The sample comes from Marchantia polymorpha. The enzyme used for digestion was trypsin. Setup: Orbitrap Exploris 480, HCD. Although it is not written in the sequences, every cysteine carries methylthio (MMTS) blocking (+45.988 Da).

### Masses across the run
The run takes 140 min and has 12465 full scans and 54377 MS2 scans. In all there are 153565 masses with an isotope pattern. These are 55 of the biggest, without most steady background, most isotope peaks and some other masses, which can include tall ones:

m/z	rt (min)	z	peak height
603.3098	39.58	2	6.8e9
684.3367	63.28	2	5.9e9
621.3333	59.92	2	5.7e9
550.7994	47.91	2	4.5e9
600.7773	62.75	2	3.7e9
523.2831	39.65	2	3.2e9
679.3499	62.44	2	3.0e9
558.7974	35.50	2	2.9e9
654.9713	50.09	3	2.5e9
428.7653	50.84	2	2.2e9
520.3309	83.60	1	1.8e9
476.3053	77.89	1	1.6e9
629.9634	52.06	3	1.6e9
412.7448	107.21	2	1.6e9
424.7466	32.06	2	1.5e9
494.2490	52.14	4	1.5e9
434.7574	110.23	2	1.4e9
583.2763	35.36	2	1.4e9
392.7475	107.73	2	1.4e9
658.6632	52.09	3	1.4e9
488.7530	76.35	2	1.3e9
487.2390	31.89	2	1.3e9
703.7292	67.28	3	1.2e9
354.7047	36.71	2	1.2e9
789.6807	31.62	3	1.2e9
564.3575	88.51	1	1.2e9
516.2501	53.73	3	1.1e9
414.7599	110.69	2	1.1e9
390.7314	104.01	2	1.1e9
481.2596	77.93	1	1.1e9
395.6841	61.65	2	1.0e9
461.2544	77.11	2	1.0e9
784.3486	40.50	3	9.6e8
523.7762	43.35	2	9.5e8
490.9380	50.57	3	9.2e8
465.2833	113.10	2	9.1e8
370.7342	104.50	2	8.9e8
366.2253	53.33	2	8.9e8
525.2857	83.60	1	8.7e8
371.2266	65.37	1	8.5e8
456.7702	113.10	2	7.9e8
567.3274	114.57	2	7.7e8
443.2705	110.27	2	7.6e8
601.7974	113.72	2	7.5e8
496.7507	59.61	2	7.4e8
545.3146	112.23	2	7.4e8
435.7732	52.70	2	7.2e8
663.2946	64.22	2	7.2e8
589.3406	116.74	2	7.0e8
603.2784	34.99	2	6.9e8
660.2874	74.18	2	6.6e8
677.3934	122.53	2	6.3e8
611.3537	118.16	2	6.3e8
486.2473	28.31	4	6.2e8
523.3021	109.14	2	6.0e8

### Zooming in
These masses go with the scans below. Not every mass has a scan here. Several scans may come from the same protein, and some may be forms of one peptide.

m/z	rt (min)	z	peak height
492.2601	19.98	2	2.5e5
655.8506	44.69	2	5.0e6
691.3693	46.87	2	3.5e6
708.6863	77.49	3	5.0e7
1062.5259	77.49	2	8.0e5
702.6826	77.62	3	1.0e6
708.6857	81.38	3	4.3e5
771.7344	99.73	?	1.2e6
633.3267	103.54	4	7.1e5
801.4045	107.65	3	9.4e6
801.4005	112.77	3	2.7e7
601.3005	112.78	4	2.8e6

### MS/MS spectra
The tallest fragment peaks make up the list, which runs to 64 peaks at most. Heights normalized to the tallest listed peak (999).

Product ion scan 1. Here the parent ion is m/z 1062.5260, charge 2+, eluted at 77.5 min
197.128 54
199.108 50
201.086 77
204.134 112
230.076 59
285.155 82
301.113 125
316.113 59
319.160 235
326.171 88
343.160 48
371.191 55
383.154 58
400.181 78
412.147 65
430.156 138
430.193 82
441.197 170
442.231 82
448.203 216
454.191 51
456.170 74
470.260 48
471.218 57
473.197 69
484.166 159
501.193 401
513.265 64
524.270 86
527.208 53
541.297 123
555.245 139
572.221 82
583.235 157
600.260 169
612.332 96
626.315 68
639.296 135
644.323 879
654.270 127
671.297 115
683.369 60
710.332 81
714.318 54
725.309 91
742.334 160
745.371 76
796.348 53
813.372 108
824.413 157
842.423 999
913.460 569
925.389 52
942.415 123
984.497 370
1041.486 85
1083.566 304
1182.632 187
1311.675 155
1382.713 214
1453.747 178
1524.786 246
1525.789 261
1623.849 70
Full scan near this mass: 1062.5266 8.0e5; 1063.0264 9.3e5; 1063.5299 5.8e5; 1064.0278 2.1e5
Match: AEDNAVAAAEVVAAPTPVEN(+0.98)GK 0.99
Source protein: Nucleolar protein 56 (AXG93_2415s1090, A0A176VUP9)
Annotation: y2 204.13 | y3 319.16 | y4 448.20 | y6 644.32 | y7 745.37 | y8 842.42 | y9 913.46 | y10 984.50 | y11 1083.57 | y12 1182.63 | y13 1311.68 | y14 1382.71 | y15 1453.75 | y16 1524.79 | y17 1623.85 | b2 201.09 | b3 316.11 | b4 430.16 | b5 501.19 | b6 600.26 | b7 671.30 | b8 742.33 | b9 813.37 | b10 942.42 | b11 1041.49 | y4-H2O 430.19 | y6-H2O 626.32 | y8-H2O 824.41 | b4-H2O 412.15 | b5-NH3 484.17 | b6-NH3 583.24 | b7-NH3 654.27 | b8-NH3 725.31 | b9-NH3 796.35 | b10-NH3 925.39 | a5 473.20 | internal PV 197.13 | internal PT 199.11 | internal DN 230.08 | internal NAV 285.16 | internal DNA 301.11 | internal PVE 326.17 | internal AAAE 343.16 | internal AAEV 371.19 | internal DNAV 400.18 | internal PVEN(+0.98) 441.20 | internal PTPVE 524.27 | internal PTPVEN(+0.98) 639.30 | y16 13C 1525.79

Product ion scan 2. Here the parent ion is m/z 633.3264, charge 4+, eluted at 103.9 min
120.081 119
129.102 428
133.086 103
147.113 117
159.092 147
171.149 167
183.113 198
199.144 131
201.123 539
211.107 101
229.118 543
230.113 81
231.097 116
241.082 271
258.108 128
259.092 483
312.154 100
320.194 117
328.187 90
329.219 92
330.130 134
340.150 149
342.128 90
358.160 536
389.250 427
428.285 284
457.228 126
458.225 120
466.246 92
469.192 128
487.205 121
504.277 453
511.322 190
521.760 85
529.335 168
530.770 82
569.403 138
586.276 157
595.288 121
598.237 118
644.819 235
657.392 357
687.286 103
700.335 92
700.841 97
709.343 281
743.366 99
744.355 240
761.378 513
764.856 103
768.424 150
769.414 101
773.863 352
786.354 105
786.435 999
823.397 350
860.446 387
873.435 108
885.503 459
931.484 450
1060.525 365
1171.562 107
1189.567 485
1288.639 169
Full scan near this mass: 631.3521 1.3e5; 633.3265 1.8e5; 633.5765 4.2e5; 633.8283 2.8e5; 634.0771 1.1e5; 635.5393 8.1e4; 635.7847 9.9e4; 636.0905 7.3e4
Match: KTVVTQEVVEEVEEAVQEN(+0.98)GGKK 0.99
Source protein: Nucleolar protein 56 (AXG93_2415s1090, A0A176VUP9)
Annotation: y1 147.11 | y4 389.25 | y5 504.28 | y7 761.38 | y8 860.45 | y9 931.48 | y9(2+) 466.25 | y10 1060.53 | y10(2+) 530.77 | y11 1189.57 | y11(2+) 595.29 | y12 1288.64 | y12(2+) 644.82 | y13(2+) 709.34 | y14(2+) 773.86 | y15(2+) 823.40 | b3 329.22 | b4 428.29 | b5 529.34 | b6 657.39 | b7 786.44 | b8 885.50 | y1-H2O 129.10 | y7-H2O 743.37 | y7-NH3 744.36 | y10-H2O(2+) 521.76 | y11-H2O 1171.56 | y13-H2O(2+) 700.34 | y14-H2O(2+) 764.86 | b5-H2O 511.32 | b6-H2O(2+) 320.19 | b7-H2O 768.42 | b7-NH3 769.41 | internal VV-CO 171.15 | internal TV-H2O 183.11 | internal VV 199.14 | internal TV 201.12 | internal EV-H2O 211.11 | internal EV 229.12 | internal TQ 230.11 | internal EE-CO 231.10 | internal EE-H2O 241.08 | internal QE 258.11 | internal EE 259.09 | internal EVV 328.19 | internal EEA 330.13 | internal VEE-H2O 340.15 | internal VEE 358.16 | internal EVVE 457.23 | internal VTQE 458.23 | internal EEVE 487.21 | y13-H2O(2+) 13C 700.84

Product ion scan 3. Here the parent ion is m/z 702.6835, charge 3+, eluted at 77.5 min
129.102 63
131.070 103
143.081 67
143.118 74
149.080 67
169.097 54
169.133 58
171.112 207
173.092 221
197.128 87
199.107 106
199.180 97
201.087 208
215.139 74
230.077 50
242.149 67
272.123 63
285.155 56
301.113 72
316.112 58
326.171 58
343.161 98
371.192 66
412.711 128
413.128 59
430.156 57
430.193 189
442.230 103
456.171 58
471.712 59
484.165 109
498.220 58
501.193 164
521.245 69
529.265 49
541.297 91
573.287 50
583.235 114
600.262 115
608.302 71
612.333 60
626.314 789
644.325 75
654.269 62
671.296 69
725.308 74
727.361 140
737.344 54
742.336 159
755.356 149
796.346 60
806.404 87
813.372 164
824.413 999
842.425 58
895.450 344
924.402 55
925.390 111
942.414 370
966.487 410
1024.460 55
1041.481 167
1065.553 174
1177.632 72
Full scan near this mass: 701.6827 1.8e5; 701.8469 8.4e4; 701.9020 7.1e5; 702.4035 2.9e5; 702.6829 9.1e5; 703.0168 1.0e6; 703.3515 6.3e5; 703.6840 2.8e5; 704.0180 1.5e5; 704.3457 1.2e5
Relative to scan 1, the neutral mass is about 18.01 Da lighter. Recurring here: scan 1's b4, b5, b6, b7, b8, b9, b10 and b11. Shifted by that mass: that scan's y4 to 430.19, y6 to 626.31, y7 to 727.36, y8 to 824.41, y9 to 895.45.
Match: AEDNAVAAAEVVAAPTPVEN(-17.03)GK 0.70
Source protein: Nucleolar protein 56 (AXG93_2415s1090, A0A176VUP9), if the peptide is right
Annotation: y4 430.19 | y5 529.27 | y6 626.31 | y7 727.36 | y8 824.41 | y8(2+) 412.71 | y9 895.45 | y10 966.49 | y11 1065.55 | b2 201.09 | b3 316.11 | b4 430.16 | b5 501.19 | b6 600.26 | b7 671.30 | b8 742.34 | b9 813.37 | b10 942.41 | b11 1041.48 | y1-H2O 129.10 | y6-H2O 608.30 | y8-H2O 806.40 | b4-NH3 413.13 | b5-NH3 484.17 | b6-NH3 583.24 | b7-NH3 654.27 | b8-NH3 725.31 | b9-NH3 796.35 | b10-H2O 924.40 | b10-NH3 925.39 | b11-NH3 1024.46 | a2 173.09 | internal AA 143.08 | internal AV-CO 143.12 | internal AP 169.10 | internal PV-CO 169.13 | internal AV 171.11 | internal PV 197.13 | internal PT 199.11 | internal DN 230.08 | internal AVA 242.15 | internal AAE 272.12 | internal NAV 285.16 | internal DNA 301.11 | internal PVE 326.17 | internal AAAE 343.16 | internal AAEV 371.19

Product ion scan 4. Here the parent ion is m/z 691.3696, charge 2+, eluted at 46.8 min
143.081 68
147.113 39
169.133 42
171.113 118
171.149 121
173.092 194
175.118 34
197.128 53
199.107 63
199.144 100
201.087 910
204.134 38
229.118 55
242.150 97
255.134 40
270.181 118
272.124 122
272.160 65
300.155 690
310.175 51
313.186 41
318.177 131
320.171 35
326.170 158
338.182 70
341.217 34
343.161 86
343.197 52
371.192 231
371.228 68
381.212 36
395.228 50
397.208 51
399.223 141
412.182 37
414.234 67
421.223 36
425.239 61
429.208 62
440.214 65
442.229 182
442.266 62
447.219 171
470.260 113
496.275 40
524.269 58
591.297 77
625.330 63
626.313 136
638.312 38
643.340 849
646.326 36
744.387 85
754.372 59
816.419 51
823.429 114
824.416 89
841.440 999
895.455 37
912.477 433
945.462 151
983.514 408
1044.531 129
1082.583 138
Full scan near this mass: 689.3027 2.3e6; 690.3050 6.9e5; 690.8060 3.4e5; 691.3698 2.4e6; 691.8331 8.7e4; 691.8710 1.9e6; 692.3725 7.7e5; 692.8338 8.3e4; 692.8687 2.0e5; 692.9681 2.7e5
Match: AEVVAAPTPVENGK 0.99
Source protein: Nucleolar protein 56 (AXG93_2415s1090, A0A176VUP9)
Annotation: y1 147.11 | y2 204.13 | y3 318.18 | y4 447.22 | y6 643.34 | y7 744.39 | y8 841.44 | y8(2+) 421.22 | y9 912.48 | y10 983.51 | y11 1082.58 | b2 201.09 | b3 300.16 | b4 399.22 | b5 470.26 | y4-H2O 429.21 | y6-H2O 625.33 | y6-NH3 626.31 | y8-H2O 823.43 | y8-NH3 824.42 | y9-NH3 895.46 | b4-H2O 381.21 | a2 173.09 | a3 272.16 | a4 371.23 | a5 442.27 | internal AA 143.08 | internal PV-CO 169.13 | internal VA 171.11 | internal VV-CO 171.15 | internal PV 197.13 | internal PT 199.11 | internal VV 199.14 | internal EV 229.12 | internal VAA 242.15 | internal VVA 270.18 | internal PVE 326.17 | internal VVAA 341.22 | internal VEN 343.16 | internal PTPV 395.23 | internal PVEN 440.21 | internal PTPVE 524.27 | internal PTPVEN 638.31

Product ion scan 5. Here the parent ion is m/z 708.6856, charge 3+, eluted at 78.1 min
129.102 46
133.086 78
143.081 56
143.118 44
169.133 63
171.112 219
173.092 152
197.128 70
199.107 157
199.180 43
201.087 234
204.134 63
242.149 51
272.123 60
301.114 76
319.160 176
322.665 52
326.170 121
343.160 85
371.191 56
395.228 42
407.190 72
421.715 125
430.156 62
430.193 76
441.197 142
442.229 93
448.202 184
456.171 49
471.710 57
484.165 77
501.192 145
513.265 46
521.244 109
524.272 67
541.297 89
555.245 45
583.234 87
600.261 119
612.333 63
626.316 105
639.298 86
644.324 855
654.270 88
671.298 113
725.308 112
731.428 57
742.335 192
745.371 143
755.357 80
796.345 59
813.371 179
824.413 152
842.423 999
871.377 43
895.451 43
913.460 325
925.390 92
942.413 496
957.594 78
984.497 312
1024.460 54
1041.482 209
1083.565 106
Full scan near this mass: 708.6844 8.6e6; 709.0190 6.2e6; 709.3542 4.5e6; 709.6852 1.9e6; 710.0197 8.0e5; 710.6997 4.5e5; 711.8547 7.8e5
Same neutral mass as scan 1, in a different charge state. The peaks in common include that scan's y3, y4, y6, y7, y8, y9, y10 and y11.
Match: AEDNAVAAAEVVAAPTPVEN(+0.98)GK 0.99
Source protein: Nucleolar protein 56 (AXG93_2415s1090, A0A176VUP9)
Annotation: y2 204.13 | y3 319.16 | y4 448.20 | y6 644.32 | y6(2+) 322.67 | y7 745.37 | y8 842.42 | y8(2+) 421.72 | y9 913.46 | y10 984.50 | y11 1083.57 | b2 201.09 | b4 430.16 | b5 501.19 | b6 600.26 | b7 671.30 | b8 742.34 | b9 813.37 | b10 942.41 | b11 1041.48 | y1-H2O 129.10 | y4-H2O 430.19 | y6-H2O 626.32 | y8-H2O 824.41 | y9-H2O 895.45 | b5-NH3 484.17 | b6-NH3 583.23 | b7-NH3 654.27 | b8-NH3 725.31 | b9-NH3 796.35 | b10-NH3 925.39 | b11-NH3 1024.46 | a2 173.09 | internal AA 143.08 | internal AV-CO 143.12 | internal PV-CO 169.13 | internal AV 171.11 | internal PV 197.13 | internal PT 199.11 | internal AVA 242.15 | internal AAE 272.12 | internal DNA 301.11 | internal PVE 326.17 | internal AAAE 343.16 | internal AAEV 371.19 | internal PTPV 395.23 | internal PVEN(+0.98) 441.20 | internal PTPVE 524.27 | internal PTPVEN(+0.98) 639.30

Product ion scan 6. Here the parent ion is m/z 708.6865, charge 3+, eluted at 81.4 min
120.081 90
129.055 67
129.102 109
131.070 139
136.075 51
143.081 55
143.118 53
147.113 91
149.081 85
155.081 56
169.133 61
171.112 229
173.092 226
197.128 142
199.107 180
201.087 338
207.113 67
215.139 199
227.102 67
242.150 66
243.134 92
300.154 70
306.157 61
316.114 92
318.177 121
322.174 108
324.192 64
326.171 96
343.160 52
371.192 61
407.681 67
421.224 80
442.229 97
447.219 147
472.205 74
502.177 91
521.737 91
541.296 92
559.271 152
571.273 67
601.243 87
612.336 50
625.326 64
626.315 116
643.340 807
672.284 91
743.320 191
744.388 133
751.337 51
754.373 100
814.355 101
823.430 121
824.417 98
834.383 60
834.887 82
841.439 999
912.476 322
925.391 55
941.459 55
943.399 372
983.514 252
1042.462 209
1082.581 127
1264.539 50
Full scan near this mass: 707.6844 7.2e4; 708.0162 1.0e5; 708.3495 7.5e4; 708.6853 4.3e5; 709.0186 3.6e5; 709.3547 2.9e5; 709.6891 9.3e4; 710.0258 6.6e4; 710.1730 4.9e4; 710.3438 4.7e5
Against scan 4, this peptide measures about 742.31 Da heavier. Shared peaks include that scan's y4, y6, y7, y8, y8(2+), y9, y10 and y11. Shifted by that mass: scan 4's b3 to 1042.46 (b11 here).
Match: AEDN(+0.98)AVAAAEVVAAPTPVENGK 0.98
Source protein: Nucleolar protein 56 (AXG93_2415s1090, A0A176VUP9)
Annotation: y1 147.11 | y3 318.18 | y4 447.22 | y6 643.34 | y6(2+) 322.17 | y7 744.39 | y8 841.44 | y8(2+) 421.22 | y9 912.48 | y10 983.51 | y11 1082.58 | b2 201.09 | b3 316.11 | b5 502.18 | b6 601.24 | b7 672.28 | b8 743.32 | b9 814.36 | b10 943.40 | b11 1042.46 | y1-H2O 129.10 | y6-H2O 625.33 | y6-NH3 626.32 | y8-H2O 823.43 | y8-NH3 824.42 | b10-H2O 925.39 | a2 173.09 | internal AA 143.08 | internal AV-CO 143.12 | internal PV-CO 169.13 | internal AV 171.11 | internal PV 197.13 | internal PT 199.11 | internal AVA 242.15 | internal AEV 300.15 | internal PVE 326.17 | internal VEN 343.16 | internal AAEV 371.19

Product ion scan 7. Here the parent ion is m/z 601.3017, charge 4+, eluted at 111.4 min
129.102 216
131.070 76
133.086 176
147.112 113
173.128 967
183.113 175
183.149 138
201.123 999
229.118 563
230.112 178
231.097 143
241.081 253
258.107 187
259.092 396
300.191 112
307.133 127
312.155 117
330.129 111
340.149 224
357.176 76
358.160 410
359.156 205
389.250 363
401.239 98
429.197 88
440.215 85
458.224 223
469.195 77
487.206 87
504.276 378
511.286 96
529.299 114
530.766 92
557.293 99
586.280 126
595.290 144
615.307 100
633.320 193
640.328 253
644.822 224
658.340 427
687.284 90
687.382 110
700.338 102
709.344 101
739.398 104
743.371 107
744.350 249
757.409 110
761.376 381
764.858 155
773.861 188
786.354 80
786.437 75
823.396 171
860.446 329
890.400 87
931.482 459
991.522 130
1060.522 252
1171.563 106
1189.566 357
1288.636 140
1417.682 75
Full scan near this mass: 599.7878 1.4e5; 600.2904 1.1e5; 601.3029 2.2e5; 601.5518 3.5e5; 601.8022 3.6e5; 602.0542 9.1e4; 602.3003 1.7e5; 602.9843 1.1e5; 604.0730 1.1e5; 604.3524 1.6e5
Compared with scan 2, this peptide measures about 128.10 Da lighter. The peaks in common include that scan's y10(2+), y11, y11(2+), y12, y12(2+), y13(2+), y14(2+) and y15(2+). Moved by the same mass: that scan's b3 to 201.12 (b2 here), b4 to 300.19 (b3 here), b5 to 401.24 (b4 here), b6 to 529.30 (b5 here), b7 to 658.34 (b6 here).
Match: TVVTQEVVEEVEEAVQEN(+0.98)GGKK 0.99
Source protein: Nucleolar protein 56 (AXG93_2415s1090, A0A176VUP9)
Annotation: y1 147.11 | y4 389.25 | y5 504.28 | y6 633.32 | y7 761.38 | y8 860.45 | y9 931.48 | y10 1060.52 | y10(2+) 530.77 | y11 1189.57 | y11(2+) 595.29 | y12 1288.64 | y12(2+) 644.82 | y13 1417.68 | y13(2+) 709.34 | y14(2+) 773.86 | y15(2+) 823.40 | b2 201.12 | b3 300.19 | b4 401.24 | b5 529.30 | b6 658.34 | b7 757.41 | y1-H2O 129.10 | y6-H2O 615.31 | y7-H2O 743.37 | y7-NH3 744.35 | y11-H2O 1171.56 | y11-H2O(2+) 586.28 | y13-H2O(2+) 700.34 | y14-H2O(2+) 764.86 | b2-H2O 183.11 | b5-H2O 511.29 | b6-H2O 640.33 | b7-H2O 739.40 | a2 173.13 | internal EV 229.12 | internal TQ 230.11 | internal EE-CO 231.10 | internal EE-H2O 241.08 | internal QE 258.11 | internal EE 259.09 | internal EEA 330.13 | internal VEE-H2O 340.15 | internal QEV 357.18 | internal VEE 358.16 | internal TQE 359.16 | internal VEEA 429.20 | internal VTQE 458.22 | internal EEVE 487.21

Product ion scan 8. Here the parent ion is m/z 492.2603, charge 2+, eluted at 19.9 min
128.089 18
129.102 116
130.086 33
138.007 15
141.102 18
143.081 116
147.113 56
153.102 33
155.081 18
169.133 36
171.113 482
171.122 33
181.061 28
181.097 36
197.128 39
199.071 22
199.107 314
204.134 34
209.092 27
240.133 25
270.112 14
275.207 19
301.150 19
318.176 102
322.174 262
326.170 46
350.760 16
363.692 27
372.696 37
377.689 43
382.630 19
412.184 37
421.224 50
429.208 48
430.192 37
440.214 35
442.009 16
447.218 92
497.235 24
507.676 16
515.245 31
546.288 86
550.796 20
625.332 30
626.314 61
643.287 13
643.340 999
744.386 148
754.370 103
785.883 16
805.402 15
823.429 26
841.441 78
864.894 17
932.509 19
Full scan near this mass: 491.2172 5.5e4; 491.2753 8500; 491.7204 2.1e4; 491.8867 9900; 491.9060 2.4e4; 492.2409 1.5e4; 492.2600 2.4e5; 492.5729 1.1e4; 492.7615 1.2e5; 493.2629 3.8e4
Against scan 4, this peptide measures about 398.22 Da lighter. Shared peaks include scan 4's y1, y2, y3, y4, y6, y7, y8 and y8(2+).
Match: AAPTPVENGK 0.99
Source protein: Nucleolar protein 56 (AXG93_2415s1090, A0A176VUP9)
Annotation: y1 147.11 | y2 204.13 | y3 318.18 | y4 447.22 | y5 546.29 | y6 643.34 | y6(2+) 322.17 | y7 744.39 | y7(2+) 372.70 | y8 841.44 | y8(2+) 421.22 | b2 143.08 | b3 240.13 | y1-H2O 129.10 | y1-NH3 130.09 | y3-NH3 301.15 | y4-H2O 429.21 | y4-NH3 430.19 | y6-H2O 625.33 | y6-NH3 626.31 | y7-H2O(2+) 363.69 | y8-H2O 823.43 | internal PV-CO 169.13 | internal PT-CO 171.11 | internal PT-H2O 181.10 | internal PV 197.13 | internal PT 199.11 | internal PVE 326.17 | internal PVEN 440.21 | internal PVENG 497.24

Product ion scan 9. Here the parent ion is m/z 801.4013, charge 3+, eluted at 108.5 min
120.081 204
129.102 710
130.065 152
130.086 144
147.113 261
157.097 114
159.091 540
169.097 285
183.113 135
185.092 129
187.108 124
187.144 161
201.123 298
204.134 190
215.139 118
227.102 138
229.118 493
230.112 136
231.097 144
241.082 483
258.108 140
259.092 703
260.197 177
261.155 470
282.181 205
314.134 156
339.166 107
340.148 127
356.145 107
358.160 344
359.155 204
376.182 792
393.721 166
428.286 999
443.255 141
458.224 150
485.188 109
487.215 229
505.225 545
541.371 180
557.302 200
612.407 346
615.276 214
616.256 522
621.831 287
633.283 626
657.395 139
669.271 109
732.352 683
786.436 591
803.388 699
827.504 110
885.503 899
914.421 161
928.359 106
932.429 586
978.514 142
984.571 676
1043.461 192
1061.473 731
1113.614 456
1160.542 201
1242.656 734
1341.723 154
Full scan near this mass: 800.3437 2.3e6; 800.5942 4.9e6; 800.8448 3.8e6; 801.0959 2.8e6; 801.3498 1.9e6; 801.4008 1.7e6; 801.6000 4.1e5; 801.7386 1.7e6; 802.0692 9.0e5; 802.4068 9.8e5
Against scan 2, the neutral mass is about 128.09 Da lighter. Shared peaks include that scan's b4, b6, b7, b8 and y1. Shifted by that mass: that scan's y4 to 261.16 (y3 here), y5 to 376.18 (y4 here), y7 to 633.28 (y6 here), y8 to 732.35 (y7 here), y9 to 803.39 (y8 here).
Match: KTVVTQEVVEEVEEAVQEN(+0.98)GGK 0.99
Source protein: Nucleolar protein 56 (AXG93_2415s1090, A0A176VUP9)
Annotation: y1 147.11 | y2 204.13 | y3 261.16 | y4 376.18 | y5 505.23 | y6 633.28 | y7 732.35 | y8 803.39 | y9 932.43 | y10 1061.47 | y11 1160.54 | b4 428.29 | b6 657.40 | b7 786.44 | b7(2+) 393.72 | b8 885.50 | b8(2+) 443.26 | b9 984.57 | b10 1113.61 | b11 1242.66 | b11(2+) 621.83 | b12 1341.72 | y1-H2O 129.10 | y1-NH3 130.09 | y2-NH3 187.11 | y4-NH3 359.16 | y5-H2O 487.22 | y6-H2O 615.28 | y6-NH3 616.26 | y9-H2O 914.42 | y10-H2O 1043.46 | internal TV-H2O 183.11 | internal TV 201.12 | internal EV 229.12 | internal TQ 230.11 | internal EE-CO 231.10 | internal EE-H2O 241.08 | internal QE 258.11 | internal EE 259.09 | internal VEE-H2O 340.15 | internal VEE 358.16 | internal VTQE 458.22

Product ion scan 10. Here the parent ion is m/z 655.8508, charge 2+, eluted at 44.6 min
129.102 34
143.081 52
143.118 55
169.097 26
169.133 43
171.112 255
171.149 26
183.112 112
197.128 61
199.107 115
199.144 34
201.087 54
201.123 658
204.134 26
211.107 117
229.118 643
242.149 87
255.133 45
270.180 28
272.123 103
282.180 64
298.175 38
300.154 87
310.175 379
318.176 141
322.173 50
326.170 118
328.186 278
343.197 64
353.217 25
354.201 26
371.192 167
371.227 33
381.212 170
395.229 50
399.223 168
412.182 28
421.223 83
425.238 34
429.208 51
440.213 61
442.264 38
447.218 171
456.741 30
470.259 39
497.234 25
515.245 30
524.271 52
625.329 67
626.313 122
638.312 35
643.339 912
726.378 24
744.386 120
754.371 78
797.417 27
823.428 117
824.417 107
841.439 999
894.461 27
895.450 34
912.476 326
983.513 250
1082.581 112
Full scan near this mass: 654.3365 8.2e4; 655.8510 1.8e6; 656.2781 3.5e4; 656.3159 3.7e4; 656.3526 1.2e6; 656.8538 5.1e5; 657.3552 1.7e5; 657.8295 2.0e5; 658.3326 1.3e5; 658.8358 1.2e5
Relative to scan 4, the neutral mass is about 71.04 Da lighter. The peaks in common include scan 4's y4, y6, y7, y8, y8(2+), y9, y10 and y11. Moved by the same mass: that scan's b3 to 229.12 (b2 here), b4 to 328.19 (b3 here), b5 to 399.22 (b4 here).
Match: EVVAAPTPVENGK 0.99
Source protein: Nucleolar protein 56 (AXG93_2415s1090, A0A176VUP9)
Annotation: y2 204.13 | y3 318.18 | y4 447.22 | y6 643.34 | y6(2+) 322.17 | y7 744.39 | y8 841.44 | y8(2+) 421.22 | y9 912.48 | y9(2+) 456.74 | y10 983.51 | y11 1082.58 | b2 229.12 | b3 328.19 | b4 399.22 | b5 470.26 | y1-H2O 129.10 | y4-H2O 429.21 | y6-H2O 625.33 | y6-NH3 626.31 | y7-H2O 726.38 | y8-H2O 823.43 | y8-NH3 824.42 | y9-H2O 894.46 | y9-NH3 895.45 | b2-H2O 211.11 | b3-H2O 310.18 | b4-H2O 381.21 | a2 201.12 | a4 371.23 | a5 442.26 | internal AA 143.08 | internal VA-CO 143.12 | internal AP 169.10 | internal PV-CO 169.13 | internal VA 171.11 | internal VV-CO 171.15 | internal PV 197.13 | internal PT 199.11 | internal VV 199.14 | internal VAA 242.15 | internal VVA 270.18 | internal TPV 298.18 | internal PVE 326.17 | internal PTPV 395.23 | internal PVEN 440.21 | internal PVENG 497.23 | internal PTPVE 524.27 | internal PTPVEN 638.31

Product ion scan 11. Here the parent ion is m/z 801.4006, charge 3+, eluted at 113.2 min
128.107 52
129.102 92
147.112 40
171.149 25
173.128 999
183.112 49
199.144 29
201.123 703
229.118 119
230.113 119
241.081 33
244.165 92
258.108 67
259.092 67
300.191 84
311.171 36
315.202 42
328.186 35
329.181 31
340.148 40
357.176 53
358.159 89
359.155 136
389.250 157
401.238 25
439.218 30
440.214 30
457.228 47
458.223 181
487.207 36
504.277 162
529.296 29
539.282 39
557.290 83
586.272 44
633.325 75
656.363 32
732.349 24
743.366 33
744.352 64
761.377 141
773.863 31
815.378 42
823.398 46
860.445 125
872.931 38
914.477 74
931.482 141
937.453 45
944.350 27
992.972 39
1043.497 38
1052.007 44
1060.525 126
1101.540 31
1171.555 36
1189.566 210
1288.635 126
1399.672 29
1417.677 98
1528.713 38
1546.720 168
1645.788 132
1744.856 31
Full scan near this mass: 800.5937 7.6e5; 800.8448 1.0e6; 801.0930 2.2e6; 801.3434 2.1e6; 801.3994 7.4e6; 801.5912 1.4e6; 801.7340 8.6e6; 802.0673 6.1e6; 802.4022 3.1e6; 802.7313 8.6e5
The same neutral mass as scan 7, in a different charge state, but 2 min later. Shared peaks include that scan's y8, y9, y10, y11, y12, y13, y14(2+) and y15(2+).
Match: TVVTQEVVEEVEEAVQEN(+0.98)GGKK 0.99
Source protein: Nucleolar protein 56 (AXG93_2415s1090, A0A176VUP9)
Annotation: y1 147.11 | y4 389.25 | y5 504.28 | y6 633.33 | y7 761.38 | y8 860.45 | y9 931.48 | y10 1060.53 | y11 1189.57 | y12 1288.64 | y13 1417.68 | y14 1546.72 | y14(2+) 773.86 | y15 1645.79 | y15(2+) 823.40 | y16 1744.86 | y16(2+) 872.93 | y17(2+) 937.45 | y19(2+) 1052.01 | y20(2+) 1101.54 | b2 201.12 | b3 300.19 | b4 401.24 | b5 529.30 | y1-H2O 129.10 | y3-NH3 315.20 | y7-H2O 743.37 | y7-NH3 744.35 | y10-NH3 1043.50 | y11-H2O 1171.56 | y13-H2O 1399.67 | y14-H2O 1528.71 | y18-NH3(2+) 992.97 | b2-H2O 183.11 | a2 173.13 | internal VV-CO 171.15 | internal VV 199.14 | internal EV 229.12 | internal TQ 230.11 | internal EE-H2O 241.08 | internal QE 258.11 | internal EE 259.09 | internal VTQ-H2O 311.17 | internal EVV 328.19 | internal VTQ 329.18 | internal VEE-H2O 340.15 | internal QEV 357.18 | internal VEE 358.16 | internal TQE 359.16 | internal EVVE 457.23 | internal VTQE 458.22

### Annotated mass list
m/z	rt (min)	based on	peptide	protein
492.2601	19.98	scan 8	AAPTPVENGK	Nucleolar protein 56 (A0A176VUP9)
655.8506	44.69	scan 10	EVVAAPTPVENGK	Nucleolar protein 56 (A0A176VUP9)
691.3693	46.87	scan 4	AEVVAAPTPVENGK	Nucleolar protein 56 (A0A176VUP9)
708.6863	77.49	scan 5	AEDNAVAAAEVVAAPTPVEN(+0.98)GK	Nucleolar protein 56 (A0A176VUP9)
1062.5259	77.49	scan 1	AEDNAVAAAEVVAAPTPVEN(+0.98)GK	Nucleolar protein 56 (A0A176VUP9)
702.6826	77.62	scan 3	AEDNAVAAAEVVAAPTPVEN(-17.03)GK (uncertain)	Nucleolar protein 56 (A0A176VUP9), if the peptide is right
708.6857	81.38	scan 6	AEDN(+0.98)AVAAAEVVAAPTPVENGK	Nucleolar protein 56 (A0A176VUP9)
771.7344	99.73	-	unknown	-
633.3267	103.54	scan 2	KTVVTQEVVEEVEEAVQEN(+0.98)GGKK	Nucleolar protein 56 (A0A176VUP9)
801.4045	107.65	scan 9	KTVVTQEVVEEVEEAVQEN(+0.98)GGK	Nucleolar protein 56 (A0A176VUP9)
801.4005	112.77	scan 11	TVVTQEVVEEVEEAVQEN(+0.98)GGKK	Nucleolar protein 56 (A0A176VUP9)
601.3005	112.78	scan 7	TVVTQEVVEEVEEAVQEN(+0.98)GGKK	Nucleolar protein 56 (A0A176VUP9)

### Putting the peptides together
- Scans 1, 2, 4, 5, 6, 7, 8, 9, 10 and 11: 7 peptides of Nucleolar protein 56 (AXG93_2415s1090, A0A176VUP9). These scans cover residues 534-555 and 560-582 of its 618 residues. Scan 3 may belong here too.